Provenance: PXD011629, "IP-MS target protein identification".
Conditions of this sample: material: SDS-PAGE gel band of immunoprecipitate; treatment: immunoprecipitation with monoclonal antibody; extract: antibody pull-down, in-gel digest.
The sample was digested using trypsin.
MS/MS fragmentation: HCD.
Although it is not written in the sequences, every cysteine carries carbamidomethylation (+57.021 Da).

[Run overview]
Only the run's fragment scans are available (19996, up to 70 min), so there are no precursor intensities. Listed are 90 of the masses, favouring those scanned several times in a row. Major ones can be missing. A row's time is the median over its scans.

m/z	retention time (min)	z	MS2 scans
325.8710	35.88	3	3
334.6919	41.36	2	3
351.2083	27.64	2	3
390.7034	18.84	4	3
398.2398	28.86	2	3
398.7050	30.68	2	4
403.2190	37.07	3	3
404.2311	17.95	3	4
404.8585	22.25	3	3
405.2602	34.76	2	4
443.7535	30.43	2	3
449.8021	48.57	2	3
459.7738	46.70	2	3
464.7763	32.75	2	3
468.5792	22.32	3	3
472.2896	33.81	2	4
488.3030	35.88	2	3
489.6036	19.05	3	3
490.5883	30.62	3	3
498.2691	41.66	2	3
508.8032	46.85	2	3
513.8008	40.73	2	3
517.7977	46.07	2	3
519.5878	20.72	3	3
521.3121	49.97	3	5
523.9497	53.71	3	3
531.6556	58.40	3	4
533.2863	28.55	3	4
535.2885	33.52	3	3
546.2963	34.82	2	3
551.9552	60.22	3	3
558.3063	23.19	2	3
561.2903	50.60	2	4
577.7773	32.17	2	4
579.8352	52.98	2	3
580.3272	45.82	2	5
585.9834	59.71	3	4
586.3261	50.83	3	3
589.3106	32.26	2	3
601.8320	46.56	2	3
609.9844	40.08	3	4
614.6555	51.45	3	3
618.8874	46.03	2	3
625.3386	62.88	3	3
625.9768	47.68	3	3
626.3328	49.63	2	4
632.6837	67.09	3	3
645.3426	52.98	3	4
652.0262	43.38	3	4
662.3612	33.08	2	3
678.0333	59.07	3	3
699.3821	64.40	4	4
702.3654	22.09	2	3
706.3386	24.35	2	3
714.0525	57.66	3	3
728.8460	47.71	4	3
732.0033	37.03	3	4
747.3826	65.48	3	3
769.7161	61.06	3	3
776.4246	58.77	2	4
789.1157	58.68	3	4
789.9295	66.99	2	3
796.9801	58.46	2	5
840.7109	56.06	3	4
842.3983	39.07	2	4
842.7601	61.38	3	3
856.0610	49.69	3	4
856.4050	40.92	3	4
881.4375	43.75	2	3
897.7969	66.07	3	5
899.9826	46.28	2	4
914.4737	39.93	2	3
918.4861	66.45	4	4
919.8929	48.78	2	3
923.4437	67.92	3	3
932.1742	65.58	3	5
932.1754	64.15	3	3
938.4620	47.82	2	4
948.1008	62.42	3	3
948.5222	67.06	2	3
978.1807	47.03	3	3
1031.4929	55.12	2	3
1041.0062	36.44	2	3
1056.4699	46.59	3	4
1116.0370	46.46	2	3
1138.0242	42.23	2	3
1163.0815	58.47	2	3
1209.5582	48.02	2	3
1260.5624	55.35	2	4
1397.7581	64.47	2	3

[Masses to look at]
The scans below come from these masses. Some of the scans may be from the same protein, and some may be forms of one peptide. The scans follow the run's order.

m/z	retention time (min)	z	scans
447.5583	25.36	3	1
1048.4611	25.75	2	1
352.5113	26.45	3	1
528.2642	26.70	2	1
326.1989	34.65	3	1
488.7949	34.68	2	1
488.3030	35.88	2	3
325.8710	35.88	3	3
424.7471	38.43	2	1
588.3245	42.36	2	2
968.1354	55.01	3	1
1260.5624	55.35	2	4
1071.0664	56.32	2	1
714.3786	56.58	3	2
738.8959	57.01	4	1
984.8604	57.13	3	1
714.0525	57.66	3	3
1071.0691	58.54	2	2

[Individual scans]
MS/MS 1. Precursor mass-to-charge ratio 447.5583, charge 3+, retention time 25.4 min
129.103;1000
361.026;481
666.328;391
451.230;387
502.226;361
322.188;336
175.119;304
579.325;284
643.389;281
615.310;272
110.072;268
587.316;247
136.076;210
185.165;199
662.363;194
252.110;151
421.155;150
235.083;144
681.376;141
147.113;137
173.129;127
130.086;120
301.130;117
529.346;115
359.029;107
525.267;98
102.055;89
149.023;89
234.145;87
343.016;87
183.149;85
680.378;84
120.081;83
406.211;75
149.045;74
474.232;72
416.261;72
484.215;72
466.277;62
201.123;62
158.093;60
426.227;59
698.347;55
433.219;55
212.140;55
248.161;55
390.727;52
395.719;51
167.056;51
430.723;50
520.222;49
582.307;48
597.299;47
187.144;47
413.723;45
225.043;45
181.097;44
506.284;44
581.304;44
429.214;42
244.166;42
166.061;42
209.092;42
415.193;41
First choice: ERESIM[Oxidation]KEFR
Chance of being right: 0.99
Peak identities:
102.055	a1
120.081	imm F
158.093	y1-NH3
175.119	y1
322.188	y2
415.193	b3
426.227	p-CH4SO³⁺
433.219	y3-H2O
451.230	y3
474.232	a4
484.215	b4-H2O
502.226	b4
579.325	y4
587.316	a5
597.299	b5-H2O
615.310	b5
662.363	y5-CH4SO
698.347	b6-CH4SO

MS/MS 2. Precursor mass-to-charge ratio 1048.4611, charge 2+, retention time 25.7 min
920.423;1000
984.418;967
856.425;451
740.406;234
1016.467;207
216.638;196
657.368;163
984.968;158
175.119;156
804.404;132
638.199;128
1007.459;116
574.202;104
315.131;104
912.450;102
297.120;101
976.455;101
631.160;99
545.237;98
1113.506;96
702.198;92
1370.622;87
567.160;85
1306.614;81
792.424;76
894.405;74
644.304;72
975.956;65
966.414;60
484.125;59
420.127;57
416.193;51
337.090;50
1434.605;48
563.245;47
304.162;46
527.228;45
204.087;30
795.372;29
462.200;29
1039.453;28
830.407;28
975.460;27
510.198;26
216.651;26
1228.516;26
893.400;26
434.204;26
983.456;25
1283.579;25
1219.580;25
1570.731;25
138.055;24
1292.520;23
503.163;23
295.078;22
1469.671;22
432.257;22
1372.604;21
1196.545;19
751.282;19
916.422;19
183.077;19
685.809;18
First choice: EANFTVSSM[Oxidation]HGDM[Oxidation]PQKER
Chance of being right: 0.99
Peak identities:
175.119	y1
183.077	b2-H2O
297.120	b3-H2O
304.162	y2
315.131	b3
432.257	y3
434.204	a4
462.200	b4
545.237	b5-H2O
563.245	b5
644.304	b6-H2O
657.368	y5
740.406	y6-CH4SO
804.404	y6
912.450	y8-CH4SO
976.455	y8
1016.467	p-CH4SO²⁺
1039.453	p-H2O²⁺
1113.506	y9
1196.545	y10-CH4SO
1228.516	b12-CH4SO
1283.579	y11-CH4SO
1292.520	b12
1370.622	y12-CH4SO
1434.605	y12
1570.731	y14-CH4SO

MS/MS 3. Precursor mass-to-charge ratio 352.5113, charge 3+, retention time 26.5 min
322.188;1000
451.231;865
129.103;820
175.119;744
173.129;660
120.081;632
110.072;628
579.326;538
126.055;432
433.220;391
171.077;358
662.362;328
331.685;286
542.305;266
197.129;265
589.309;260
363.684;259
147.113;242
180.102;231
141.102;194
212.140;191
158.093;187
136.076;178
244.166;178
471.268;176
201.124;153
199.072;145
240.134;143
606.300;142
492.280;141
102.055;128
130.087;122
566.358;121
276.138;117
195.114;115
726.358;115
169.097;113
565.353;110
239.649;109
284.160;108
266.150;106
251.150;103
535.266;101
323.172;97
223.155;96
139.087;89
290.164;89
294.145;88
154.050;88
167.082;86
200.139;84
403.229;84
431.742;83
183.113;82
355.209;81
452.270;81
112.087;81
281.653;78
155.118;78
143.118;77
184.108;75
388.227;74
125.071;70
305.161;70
Relative to scan 1, the neutral mass is about 285.14 Da lighter. The peaks in common include that scan's y1, y2, y3 and y4.
First choice: ESIM[Oxidation]KEFR
Chance of being right: 0.99
Peak identities:
102.055	a1
112.087	imm R-NH3
120.081	imm F
158.093	y1-NH3
175.119	y1
199.072	b2-H2O
281.653	y4-NH3²⁺
290.164	y4²⁺
294.145	b5-H2O²⁺
305.161	y2-NH3
322.188	y2
331.685	y5-CH4SO²⁺
363.684	y5²⁺
433.220	y3-H2O
451.231	y3
579.326	y4
662.362	y5-CH4SO
726.358	y5

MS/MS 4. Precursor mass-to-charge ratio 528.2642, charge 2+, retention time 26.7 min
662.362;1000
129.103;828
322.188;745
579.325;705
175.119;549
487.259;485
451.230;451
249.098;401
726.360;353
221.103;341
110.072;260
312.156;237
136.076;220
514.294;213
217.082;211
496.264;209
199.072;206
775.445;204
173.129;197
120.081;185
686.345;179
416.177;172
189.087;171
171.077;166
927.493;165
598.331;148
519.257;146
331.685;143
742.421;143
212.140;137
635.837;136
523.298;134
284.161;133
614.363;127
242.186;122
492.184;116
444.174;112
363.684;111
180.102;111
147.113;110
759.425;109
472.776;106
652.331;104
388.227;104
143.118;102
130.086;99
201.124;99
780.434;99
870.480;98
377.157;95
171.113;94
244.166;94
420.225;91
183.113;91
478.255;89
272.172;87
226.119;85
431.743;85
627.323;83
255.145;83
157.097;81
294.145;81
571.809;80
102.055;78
Same neutral mass as scan 3, at another charge and at about the same time. Recurring here: that scan's y1, y2, y3, y4, y5 and y5²⁺.
First choice: ESIM[Oxidation]KEFR
Chance of being right: 0.99
Peak identities:
102.055	a1
120.081	imm F
175.119	y1
189.087	a2
199.072	b2-H2O
217.082	b2
294.145	b5-H2O²⁺
312.156	b3-H2O
322.188	y2
331.685	y5-CH4SO²⁺
363.684	y5²⁺
388.227	y6-CH4SO²⁺
420.225	y6²⁺
451.230	y3
496.264	p-CH4SO²⁺
519.257	p-H2O²⁺
579.325	y4
662.362	y5-CH4SO
726.360	y5
775.445	y6-CH4SO

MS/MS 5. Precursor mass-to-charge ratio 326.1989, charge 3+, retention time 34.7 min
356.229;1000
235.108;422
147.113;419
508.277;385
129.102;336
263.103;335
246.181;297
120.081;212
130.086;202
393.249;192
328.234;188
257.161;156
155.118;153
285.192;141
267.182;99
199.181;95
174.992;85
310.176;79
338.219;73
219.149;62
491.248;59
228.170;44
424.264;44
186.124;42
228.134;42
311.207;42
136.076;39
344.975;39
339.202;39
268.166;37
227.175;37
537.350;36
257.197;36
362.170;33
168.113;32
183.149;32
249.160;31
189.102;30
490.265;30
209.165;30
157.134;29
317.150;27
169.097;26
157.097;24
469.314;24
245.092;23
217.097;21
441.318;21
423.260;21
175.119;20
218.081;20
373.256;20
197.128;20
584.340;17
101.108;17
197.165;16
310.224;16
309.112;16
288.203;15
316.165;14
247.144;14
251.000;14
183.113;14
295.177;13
First choice: KGVAIN[Deamidated]FVK
Chance of being right: 0.99
Peak identities:
101.108	a1
120.081	imm F
129.102	y1-H2O
130.086	y1-NH3
147.113	y1
157.097	internal GV
168.113	b2-H2O
169.097	b2-NH3
186.124	b2
197.128	y3²⁺
219.149	internal FV-CO
228.134	internal GVA
228.170	y2-H2O
235.108	internal N[Deamidated]F-CO
246.181	y2
247.144	internal FV
257.197	a3
263.103	internal N[Deamidated]F
267.182	b3-H2O
268.166	b3-NH3
285.192	b3
328.234	a4
338.219	b4-H2O
339.202	b4-NH3
356.229	b4
362.170	internal N[Deamidated]FV
393.249	y3
441.318	a5
469.314	b5
490.265	y4-H2O
491.248	y4-NH3
508.277	y4
584.340	b6

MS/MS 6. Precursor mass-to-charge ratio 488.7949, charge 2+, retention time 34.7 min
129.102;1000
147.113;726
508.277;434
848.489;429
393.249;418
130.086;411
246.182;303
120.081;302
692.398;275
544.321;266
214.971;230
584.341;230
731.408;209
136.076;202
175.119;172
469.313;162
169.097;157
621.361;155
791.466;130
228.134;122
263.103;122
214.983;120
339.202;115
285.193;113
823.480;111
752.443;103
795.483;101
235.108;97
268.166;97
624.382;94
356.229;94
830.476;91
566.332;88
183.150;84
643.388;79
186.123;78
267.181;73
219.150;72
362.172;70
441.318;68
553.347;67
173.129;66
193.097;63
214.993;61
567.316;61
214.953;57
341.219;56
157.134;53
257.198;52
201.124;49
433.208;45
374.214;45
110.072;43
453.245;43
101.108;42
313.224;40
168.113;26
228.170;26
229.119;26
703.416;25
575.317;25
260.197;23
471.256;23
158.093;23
The same neutral mass as scan 5, in a different charge state and at about the same time. Recurring here: that scan's b3, b4, b5, b6, y1, y2, y3 and y4.
First choice: KGVAIN[Deamidated]FVK
Chance of being right: 0.99
Peak identities:
101.108	a1
120.081	imm F
129.102	y1-H2O
130.086	y1-NH3
147.113	y1
168.113	b2-H2O
169.097	b2-NH3
186.123	b2
201.124	internal IN[Deamidated]-CO
228.134	internal GVA
228.170	y2-H2O
229.119	internal IN[Deamidated]
235.108	internal N[Deamidated]F-CO
246.182	y2
257.198	a3
263.103	internal N[Deamidated]F
267.181	b3-H2O
268.166	b3-NH3
285.193	b3
339.202	b4-NH3
341.219	internal GVAI
356.229	b4
362.172	internal N[Deamidated]FV
393.249	y3
441.318	a5
469.313	b5
508.277	y4
566.332	b6-H2O
567.316	b6-NH3
584.341	b6
621.361	y5
692.398	y6
703.416	a7
731.408	b7
791.466	y7
830.476	b8
848.489	y8

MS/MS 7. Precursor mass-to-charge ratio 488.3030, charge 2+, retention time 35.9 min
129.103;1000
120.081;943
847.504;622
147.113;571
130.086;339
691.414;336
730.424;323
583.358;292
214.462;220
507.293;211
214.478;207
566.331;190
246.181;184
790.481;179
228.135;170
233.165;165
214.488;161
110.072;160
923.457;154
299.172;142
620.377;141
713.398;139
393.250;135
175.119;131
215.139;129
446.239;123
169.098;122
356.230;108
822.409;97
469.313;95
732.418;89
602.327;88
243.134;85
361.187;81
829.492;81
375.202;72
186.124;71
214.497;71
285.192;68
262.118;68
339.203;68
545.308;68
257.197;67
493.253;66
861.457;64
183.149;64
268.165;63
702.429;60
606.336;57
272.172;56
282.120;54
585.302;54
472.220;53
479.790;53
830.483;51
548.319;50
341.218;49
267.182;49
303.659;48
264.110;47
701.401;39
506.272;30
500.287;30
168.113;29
Compared with scan 5, the neutral mass is about 0.98 Da lighter. Shared peaks include scan 5's b2, b3, b4, b5, y1, y2 and y3. Moved by the same mass: that scan's b6 to 583.358, y4 to 507.293.
First choice: KGVAINFVK
Chance of being right: 0.99
Peak identities:
120.081	imm F
129.103	y1-H2O
130.086	y1-NH3
147.113	y1
168.113	b2-H2O
169.098	b2-NH3
186.124	b2
228.135	internal IN
246.181	y2
257.197	a3
262.118	internal NF
267.182	b3-H2O
268.165	b3-NH3
285.192	b3
299.172	internal AIN
339.203	b4-NH3
341.218	internal GVAI
356.230	b4
361.187	internal NFV
375.202	internal INF
393.250	y3
446.239	internal AINF
469.313	b5
479.790	p-NH3²⁺
507.293	y4
566.331	b6-NH3
583.358	b6
620.377	y5
691.414	y6
702.429	a7
713.398	b7-NH3
730.424	b7
790.481	y7
829.492	b8
830.483	y8-NH3
847.504	y8

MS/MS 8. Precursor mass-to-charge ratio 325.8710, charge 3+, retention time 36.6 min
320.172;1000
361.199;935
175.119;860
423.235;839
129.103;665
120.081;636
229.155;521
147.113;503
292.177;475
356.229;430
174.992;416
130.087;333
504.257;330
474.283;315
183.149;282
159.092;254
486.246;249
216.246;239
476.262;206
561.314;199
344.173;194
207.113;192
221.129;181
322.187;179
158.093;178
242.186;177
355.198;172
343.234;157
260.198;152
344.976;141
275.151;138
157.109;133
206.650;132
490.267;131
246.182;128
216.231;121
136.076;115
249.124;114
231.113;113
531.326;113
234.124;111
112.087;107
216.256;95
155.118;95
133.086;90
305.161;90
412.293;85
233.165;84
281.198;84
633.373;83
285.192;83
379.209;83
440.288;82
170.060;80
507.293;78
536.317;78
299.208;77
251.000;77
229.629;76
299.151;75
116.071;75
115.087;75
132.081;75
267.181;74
The same neutral mass as scan 7, at another charge. Shared peaks include scan 7's b3, b4, y1, y2 and y4.
First choice: KGVAINFVK
Chance of being right: 0.95
Peak identities:
120.081	imm F
129.103	y1-H2O
130.087	y1-NH3
147.113	y1
229.155	y2-NH3
246.182	y2
267.181	b3-H2O
285.192	b3
356.229	b4
490.267	y4-NH3
507.293	y4
Apparently also in the isolation window: LKTPITFR, charge 3, m/z 325.87; its peaks: y1 175.119, b2 242.186, y2 322.187, b3 343.234, y3 423.235, b4 440.288, y4 536.317, y5 633.373

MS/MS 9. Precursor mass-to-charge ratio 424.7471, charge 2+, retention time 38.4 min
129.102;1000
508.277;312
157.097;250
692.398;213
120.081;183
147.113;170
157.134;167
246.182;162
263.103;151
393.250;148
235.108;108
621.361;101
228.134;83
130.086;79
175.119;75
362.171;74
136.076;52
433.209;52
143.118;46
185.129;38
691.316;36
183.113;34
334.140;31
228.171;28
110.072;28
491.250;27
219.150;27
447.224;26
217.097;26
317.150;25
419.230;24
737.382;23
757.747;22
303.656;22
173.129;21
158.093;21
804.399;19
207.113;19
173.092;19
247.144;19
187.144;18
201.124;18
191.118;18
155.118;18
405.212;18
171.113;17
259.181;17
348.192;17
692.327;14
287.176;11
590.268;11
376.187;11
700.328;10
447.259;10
Against scan 5, this peptide measures about 128.10 Da lighter. Recurring here: scan 5's y1, y2, y3 and y4. Moved by the same mass: that scan's b3 to 157.097 (b2 here), b4 to 228.134 (b3 here).
First choice: GVAIN[Deamidated]FVK
Chance of being right: 0.99
Peak identities:
120.081	imm F
129.102	a2
130.086	y1-NH3
143.118	internal VA-CO
147.113	y1
157.097	b2
157.134	internal AI-CO
171.113	internal VA
185.129	internal AI
219.150	internal FV-CO
228.134	b3
228.171	y2-H2O
235.108	internal N[Deamidated]F-CO
246.182	y2
247.144	internal FV
263.103	internal N[Deamidated]F
362.171	internal N[Deamidated]FV
376.187	internal IN[Deamidated]F
393.250	y3
447.224	internal AIN[Deamidated]F
491.250	y4-NH3
508.277	y4
621.361	y5
692.398	y6

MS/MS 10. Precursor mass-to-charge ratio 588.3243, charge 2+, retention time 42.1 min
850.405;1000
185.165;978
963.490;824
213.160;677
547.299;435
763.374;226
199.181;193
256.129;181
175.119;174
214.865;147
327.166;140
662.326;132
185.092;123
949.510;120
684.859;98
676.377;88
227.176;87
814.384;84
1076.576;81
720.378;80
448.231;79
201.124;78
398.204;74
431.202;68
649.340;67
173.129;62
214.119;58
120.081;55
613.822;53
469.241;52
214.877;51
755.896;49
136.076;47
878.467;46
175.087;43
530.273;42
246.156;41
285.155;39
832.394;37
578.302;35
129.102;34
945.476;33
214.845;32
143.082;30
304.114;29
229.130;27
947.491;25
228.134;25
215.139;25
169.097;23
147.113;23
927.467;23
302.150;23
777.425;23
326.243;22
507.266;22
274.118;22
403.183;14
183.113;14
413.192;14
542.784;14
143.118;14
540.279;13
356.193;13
First choice: VLISTDVW[Oxidation]AR
Chance of being right: 0.90
Peak identities:
173.129	internal IS-CO
175.119	y1
183.113	internal IS-H2O
185.165	a2
199.181	internal LI-CO
201.124	internal IS
213.160	b2
227.176	internal LI
229.130	y2-NH3
246.156	y2
274.118	internal W[Oxidation]A
302.150	internal VW[Oxidation]
304.114	internal STD
326.243	b3
403.183	internal STDV
431.202	y3-NH3
448.231	y3
530.273	y4-NH3
547.299	y4
662.326	y5
763.374	y6
832.394	y7-H2O
850.405	y7
945.476	y8-H2O
963.490	y8
1076.576	y9

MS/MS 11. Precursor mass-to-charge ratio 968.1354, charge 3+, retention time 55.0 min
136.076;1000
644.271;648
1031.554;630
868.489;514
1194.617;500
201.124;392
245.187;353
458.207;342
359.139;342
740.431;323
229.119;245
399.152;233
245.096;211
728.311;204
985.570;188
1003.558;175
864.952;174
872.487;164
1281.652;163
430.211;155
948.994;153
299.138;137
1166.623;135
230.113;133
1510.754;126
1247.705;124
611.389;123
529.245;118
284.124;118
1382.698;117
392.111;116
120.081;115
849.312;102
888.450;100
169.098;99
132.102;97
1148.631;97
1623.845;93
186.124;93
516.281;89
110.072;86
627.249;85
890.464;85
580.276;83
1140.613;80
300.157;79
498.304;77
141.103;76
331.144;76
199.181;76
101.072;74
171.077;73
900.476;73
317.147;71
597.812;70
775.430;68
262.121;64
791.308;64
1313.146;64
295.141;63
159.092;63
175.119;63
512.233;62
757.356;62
First choice: ILRDIEQYYSTQIDEM[Oxidation]PM[Oxidation]NVADLI
Chance of being right: 0.99
Peak identities:
101.072	imm Q
132.102	y1
136.076	imm Y
199.181	a2
201.124	internal DI-CO
229.119	internal DI
230.113	internal TQ
245.096	internal M[Oxidation]P
245.187	y2
299.138	internal STQ-H2O
300.157	internal ADL
317.147	internal STQ
359.139	internal PM[Oxidation]N
392.111	internal DEM[Oxidation]
458.207	internal PM[Oxidation]NV
498.304	b4
516.281	b8²⁺
529.245	internal PM[Oxidation]NVA
597.812	b9²⁺
611.389	b5
644.271	internal PM[Oxidation]NVAD
740.431	b6
868.489	b7
888.450	y8
1003.558	a8
1031.554	b8
1166.623	a9
1194.617	b9
1281.652	b10
1382.698	b11
1510.754	b12
1623.845	b13

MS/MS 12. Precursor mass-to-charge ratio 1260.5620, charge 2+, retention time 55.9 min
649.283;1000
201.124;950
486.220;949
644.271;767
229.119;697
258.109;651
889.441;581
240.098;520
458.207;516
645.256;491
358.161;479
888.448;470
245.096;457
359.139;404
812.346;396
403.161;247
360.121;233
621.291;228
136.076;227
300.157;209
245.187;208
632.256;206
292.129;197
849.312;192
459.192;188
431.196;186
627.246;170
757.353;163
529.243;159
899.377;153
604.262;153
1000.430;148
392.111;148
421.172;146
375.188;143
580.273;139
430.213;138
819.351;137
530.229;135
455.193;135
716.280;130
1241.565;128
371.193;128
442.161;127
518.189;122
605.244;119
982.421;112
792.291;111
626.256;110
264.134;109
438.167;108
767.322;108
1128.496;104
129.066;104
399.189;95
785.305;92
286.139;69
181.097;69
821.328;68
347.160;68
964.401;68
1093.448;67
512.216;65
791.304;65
Relative to scan 11, the neutral mass is about 382.27 Da lighter. Recurring here: scan 11's y2 and y8. Shifted by that mass: scan 11's b5 to 229.119 (b2 here), b6 to 358.161 (b3 here), b7 to 486.220 (b4 here), b8 to 649.283 (b5 here), b9 to 812.346 (b6 here).
First choice: DIEQYYSTQIDEM[Oxidation]PM[Oxidation]NVADLI
Chance of being right: 0.99
Peak identities:
136.076	imm Y
201.124	a2
229.119	b2
245.187	y2
286.139	internal VAD
300.157	internal ADL
358.161	b3
359.139	internal PM[Oxidation]N
371.193	internal IEQ
392.111	internal DEM[Oxidation]
403.161	internal EQY-H2O
421.172	internal EQY
455.193	internal QYY
458.207	internal PM[Oxidation]NV
486.220	b4
529.243	internal PM[Oxidation]NVA
621.291	a5
632.256	b5-NH3
644.271	internal PM[Oxidation]NVAD
649.283	b5
812.346	b6
888.448	y8
899.377	b7
982.421	b8-H2O
1000.430	b8
1128.496	b9
1241.565	b10

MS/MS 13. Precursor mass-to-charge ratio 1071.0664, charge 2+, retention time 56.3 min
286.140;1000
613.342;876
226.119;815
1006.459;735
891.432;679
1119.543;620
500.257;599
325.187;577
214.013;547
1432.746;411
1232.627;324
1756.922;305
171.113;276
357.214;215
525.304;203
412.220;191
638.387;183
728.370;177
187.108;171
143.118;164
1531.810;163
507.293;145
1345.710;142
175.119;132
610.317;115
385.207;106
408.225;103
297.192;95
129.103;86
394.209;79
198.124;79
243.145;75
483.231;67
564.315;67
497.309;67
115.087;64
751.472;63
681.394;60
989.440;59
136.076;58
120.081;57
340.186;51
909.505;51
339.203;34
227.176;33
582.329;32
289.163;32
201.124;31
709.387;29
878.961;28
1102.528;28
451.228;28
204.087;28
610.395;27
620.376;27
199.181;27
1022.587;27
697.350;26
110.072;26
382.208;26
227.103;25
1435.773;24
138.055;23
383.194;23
First choice: GLDVPQVSLIIN[Deamidated]YDLPNNR
Chance of being right: 0.99
Peak identities:
136.076	imm Y
143.118	a2
171.113	b2
175.119	y1
187.108	internal VS
198.124	internal PQ-CO
199.181	internal LI-CO
201.124	internal SL
226.119	internal PQ
227.176	internal LI
286.140	b3
289.163	y2
325.187	internal VPQ
357.214	a4
385.207	b4
412.220	internal PQVS
483.231	y4-NH3
500.257	y4
525.304	internal PQVSL
582.329	a6
610.317	b6
613.342	y5
638.387	internal PQVSLI
681.394	a7
709.387	b7
728.370	y6
878.961	y15²⁺
891.432	y7
909.505	b9
989.440	y8-NH3
1006.459	y8
1022.587	b10
1119.543	y9
1232.627	y10
1345.710	y11
1432.746	y12
1531.810	y13
1756.922	y15

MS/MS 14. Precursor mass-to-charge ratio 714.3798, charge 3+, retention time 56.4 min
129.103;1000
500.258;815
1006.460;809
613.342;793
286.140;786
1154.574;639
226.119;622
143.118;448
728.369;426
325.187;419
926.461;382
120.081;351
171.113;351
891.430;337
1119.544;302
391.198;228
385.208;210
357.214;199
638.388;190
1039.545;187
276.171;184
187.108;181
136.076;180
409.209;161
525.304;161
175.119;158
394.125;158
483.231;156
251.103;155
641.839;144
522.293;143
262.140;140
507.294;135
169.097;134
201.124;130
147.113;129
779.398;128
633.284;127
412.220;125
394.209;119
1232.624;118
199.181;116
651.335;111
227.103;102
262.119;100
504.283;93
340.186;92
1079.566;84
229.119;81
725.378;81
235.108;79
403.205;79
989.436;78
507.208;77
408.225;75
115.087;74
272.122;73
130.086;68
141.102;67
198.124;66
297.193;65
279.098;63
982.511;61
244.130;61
Same neutral mass as scan 13, in a different charge state and at about the same time. Recurring here: that scan's y1, y4, y5, y6, y7, y8, y9 and y10.
First choice: GLDVPQVSLIIN[Deamidated]YDLPNNR
Chance of being right: 0.99
Peak identities:
136.076	imm Y
143.118	a2
169.097	internal VS-H2O
171.113	b2
175.119	y1
187.108	internal VS
198.124	internal PQ-CO
201.124	internal SL
226.119	internal PQ
229.119	internal LD
251.103	internal N[Deamidated]Y-CO
279.098	internal N[Deamidated]Y
286.140	b3
325.187	internal VPQ
357.214	a4
385.208	b4
394.125	internal N[Deamidated]YD
403.205	y3
412.220	internal PQVS
483.231	y4-NH3
500.258	y4
507.208	internal IN[Deamidated]YD
525.304	internal PQVSL
613.342	y5
638.388	internal PQVSLI
728.369	y6
779.398	b8-NH3
891.430	y7
989.436	y8-NH3
1006.460	y8
1119.544	y9
1232.624	y10

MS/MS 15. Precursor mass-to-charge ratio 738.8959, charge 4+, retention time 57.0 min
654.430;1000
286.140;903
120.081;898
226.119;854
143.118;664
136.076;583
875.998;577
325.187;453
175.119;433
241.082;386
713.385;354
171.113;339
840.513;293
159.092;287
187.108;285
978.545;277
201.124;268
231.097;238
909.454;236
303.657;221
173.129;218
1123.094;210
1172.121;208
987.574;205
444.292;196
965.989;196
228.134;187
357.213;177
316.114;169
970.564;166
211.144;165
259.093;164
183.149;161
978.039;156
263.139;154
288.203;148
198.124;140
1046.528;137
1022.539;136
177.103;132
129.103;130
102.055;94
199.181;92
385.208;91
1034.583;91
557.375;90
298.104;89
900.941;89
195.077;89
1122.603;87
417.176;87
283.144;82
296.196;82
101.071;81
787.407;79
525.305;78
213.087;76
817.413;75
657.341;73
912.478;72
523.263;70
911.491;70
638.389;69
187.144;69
First choice: GLDVPQVSLIINYDLPNN[Deamidated]RELYIHR
Chance of being right: 0.45
Next best: GLDVPQVSLIINYDLPN[Deamidated]NRELYIHR (confidence 0.35)
Peak identities under the best match:
101.071	imm Q
102.055	imm E
136.076	imm Y
143.118	a2
171.113	b2
175.119	y1
286.140	b3
325.187	internal VPQ
357.213	a4
385.208	b4
525.305	internal PQVSL
638.389	internal PQVSLI
713.385	y11²⁺
900.941	y14-NH3²⁺
909.454	y14²⁺
965.989	y15²⁺
1022.539	y16²⁺
1122.603	y18²⁺
1172.121	y19²⁺

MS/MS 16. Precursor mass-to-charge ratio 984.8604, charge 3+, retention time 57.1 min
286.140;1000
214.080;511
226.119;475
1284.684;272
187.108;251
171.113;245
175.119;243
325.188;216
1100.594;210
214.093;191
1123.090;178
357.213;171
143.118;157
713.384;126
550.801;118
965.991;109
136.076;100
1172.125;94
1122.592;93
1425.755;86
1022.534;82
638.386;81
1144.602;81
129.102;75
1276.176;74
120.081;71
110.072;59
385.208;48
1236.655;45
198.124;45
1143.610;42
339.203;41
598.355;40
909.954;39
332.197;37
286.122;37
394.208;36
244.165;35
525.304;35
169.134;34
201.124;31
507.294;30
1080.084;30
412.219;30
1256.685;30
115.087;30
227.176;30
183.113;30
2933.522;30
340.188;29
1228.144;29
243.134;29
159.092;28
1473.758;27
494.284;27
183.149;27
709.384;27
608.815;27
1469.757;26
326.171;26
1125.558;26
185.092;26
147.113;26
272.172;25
Compared with scan 13, this peptide measures about 811.44 Da heavier. The peaks in common include scan 13's b2, b3, b4, b7 and y1. Shifted by that mass, divided by the ion's charge: scan 13's y2 to 1100.594 (y8 here), y15²⁺ to 1284.684 (y21²⁺ here).
First choice: GLDVPQVSLIINYDLPN[Deamidated]NRELYIHR
Chance of being right: 0.90
Peak identities:
110.072	imm H
136.076	imm Y
143.118	a2
171.113	b2
175.119	y1
183.113	internal SL-H2O
187.108	internal VS
198.124	internal PQ-CO
201.124	internal SL
226.119	internal PQ
227.176	internal LI
243.134	internal EL
286.140	b3
325.188	internal VPQ
326.171	internal DLP
357.213	a4
385.208	b4
412.219	internal PQVS
525.304	internal PQVSL
550.801	y8²⁺
638.386	internal PQVSLI
709.384	b7
713.384	y11²⁺
965.991	y15²⁺
1022.534	y16²⁺
1100.594	y8
1122.592	y18²⁺
1123.090	y18²⁺ isotope
1172.125	y19²⁺
1276.176	y21-NH3²⁺
1284.684	y21²⁺
1425.755	y11

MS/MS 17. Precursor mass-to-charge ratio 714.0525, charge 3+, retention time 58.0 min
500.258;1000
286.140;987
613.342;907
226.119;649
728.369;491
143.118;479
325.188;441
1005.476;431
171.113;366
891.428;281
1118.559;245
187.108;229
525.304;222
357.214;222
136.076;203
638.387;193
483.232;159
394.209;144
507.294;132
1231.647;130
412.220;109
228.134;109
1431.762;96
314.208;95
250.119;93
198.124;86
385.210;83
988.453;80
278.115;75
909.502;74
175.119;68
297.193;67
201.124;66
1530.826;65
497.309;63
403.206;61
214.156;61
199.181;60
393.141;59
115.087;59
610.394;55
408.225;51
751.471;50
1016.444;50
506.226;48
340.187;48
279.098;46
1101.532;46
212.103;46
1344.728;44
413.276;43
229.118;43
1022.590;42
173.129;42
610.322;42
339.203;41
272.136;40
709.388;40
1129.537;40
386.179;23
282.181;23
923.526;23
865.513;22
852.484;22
Against scan 14, this peptide measures about 0.98 Da lighter. The peaks in common include that scan's b3, b4, y1, y3, y4, y5, y6 and y7. Moved by the same mass: scan 14's y8 to 1005.476, y9 to 1118.559, y10 to 1231.647.
First choice: GLDVPQVSLIINYDLPNNR
Chance of being right: 0.99
Peak identities:
136.076	imm Y
143.118	a2
171.113	b2
173.129	internal SL-CO
175.119	y1
187.108	internal VS
198.124	internal PQ-CO
201.124	internal SL
212.103	internal PN
226.119	internal PQ
228.134	internal QV
229.118	internal LD
250.119	internal NY-CO
272.136	y2-NH3
278.115	internal NY
279.098	internal YD
286.140	b3
314.208	internal SLI
325.188	internal VPQ
357.214	a4
385.210	b4
386.179	y3-NH3
393.141	internal NYD
403.206	y3
412.220	internal PQVS
413.276	internal VSLI
483.232	y4-NH3
500.258	y4
506.226	internal INYD
525.304	internal PQVSL
610.322	b6
613.342	y5
638.387	internal PQVSLI
709.388	b7
728.369	y6
891.428	y7
909.502	b9
988.453	y8-NH3
1005.476	y8
1022.590	b10
1101.532	y9-NH3
1118.559	y9
1231.647	y10
1344.728	y11
1431.762	y12
1530.826	y13

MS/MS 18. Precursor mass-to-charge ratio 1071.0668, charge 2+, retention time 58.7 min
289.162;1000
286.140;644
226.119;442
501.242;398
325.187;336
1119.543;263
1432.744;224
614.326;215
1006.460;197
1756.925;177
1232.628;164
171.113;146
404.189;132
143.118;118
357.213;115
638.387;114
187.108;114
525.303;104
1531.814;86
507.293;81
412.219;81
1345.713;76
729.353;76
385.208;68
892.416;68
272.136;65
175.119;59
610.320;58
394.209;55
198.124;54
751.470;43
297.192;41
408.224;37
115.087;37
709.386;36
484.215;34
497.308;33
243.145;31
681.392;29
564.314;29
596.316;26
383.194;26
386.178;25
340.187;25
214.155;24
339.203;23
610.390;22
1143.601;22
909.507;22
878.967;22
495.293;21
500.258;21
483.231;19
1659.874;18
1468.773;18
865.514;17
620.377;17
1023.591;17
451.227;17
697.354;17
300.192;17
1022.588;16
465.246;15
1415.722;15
The same precursor as scan 13, but 2 min later. A modification may sit on another residue here, which would move the fragments between the two sites. The peaks in common include that scan's y8, y9, y10, y11, y12, y13, y15 and y15²⁺.
First choice: GLDVPQVSLIINYDLPN[Deamidated]NR
Chance of being right: 0.98
Peak identities:
143.118	a2
171.113	b2
175.119	y1
187.108	internal VS
198.124	internal PQ-CO
226.119	internal PQ
272.136	y2-NH3
286.140	b3
289.162	y2
300.192	internal VSL
325.187	internal VPQ
357.213	a4
385.208	b4
386.178	y3-H2O
404.189	y3
412.219	internal PQVS
483.231	y4-H2O
484.215	y4-NH3
501.242	y4
525.303	internal PQVSL
610.320	b6
614.326	y5
638.387	internal PQVSLI
681.392	a7
709.386	b7
729.353	y6
878.967	y15²⁺
892.416	y7
909.507	b9
1006.460	y8
1022.588	b10
1023.591	b10 isotope
1119.543	y9
1232.628	y10
1345.713	y11
1415.722	y12-NH3
1432.744	y12
1531.814	y13
1659.874	y14
1756.925	y15

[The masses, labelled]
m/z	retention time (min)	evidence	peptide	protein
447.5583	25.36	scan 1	ERESIM[Oxidation]KEFR	EIF4A3
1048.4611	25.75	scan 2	EANFTVSSM[Oxidation]HGDM[Oxidation]PQKER	EIF4A3
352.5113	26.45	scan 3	ESIM[Oxidation]KEFR	EIF4A3
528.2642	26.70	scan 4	ESIM[Oxidation]KEFR	EIF4A3
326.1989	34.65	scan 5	KGVAIN[Deamidated]FVK	EIF4A3
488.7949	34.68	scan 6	KGVAIN[Deamidated]FVK	EIF4A3
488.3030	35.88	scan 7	KGVAINFVK	EIF4A3
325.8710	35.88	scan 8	KGVAINFVK	EIF4A3
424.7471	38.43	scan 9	GVAIN[Deamidated]FVK	EIF4A3
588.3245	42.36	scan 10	VLISTDVW[Oxidation]AR	EIF4A3
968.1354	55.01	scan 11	ILRDIEQYYSTQIDEM[Oxidation]PM[Oxidation]NVADLI	EIF4A3
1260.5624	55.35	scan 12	DIEQYYSTQIDEM[Oxidation]PM[Oxidation]NVADLI	EIF4A3
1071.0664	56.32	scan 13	GLDVPQVSLIIN[Deamidated]YDLPNNR	EIF4A3
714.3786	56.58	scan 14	GLDVPQVSLIIN[Deamidated]YDLPNNR	EIF4A3
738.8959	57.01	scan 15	GLDVPQVSLIINYDLPNN[Deamidated]RELYIHR (only a guess)	EIF4A3, if the peptide is right
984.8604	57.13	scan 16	GLDVPQVSLIINYDLPN[Deamidated]NRELYIHR	EIF4A3
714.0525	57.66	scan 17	GLDVPQVSLIINYDLPNNR	EIF4A3
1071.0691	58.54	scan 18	GLDVPQVSLIINYDLPN[Deamidated]NR	EIF4A3

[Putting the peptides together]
- Scans 1, 2, 3, 4, 5, 6, 7, 8, 9, 10, 11, 12, 13, 14, 16, 17 and 18: 10 peptides of Eukaryotic initiation factor 4A-III (EIF4A3, P38919, Homo sapiens). These scans cover residues 299-324, 330-364, 374-382 and 388-411 of its 411 residues. Scan 15 may belong here too.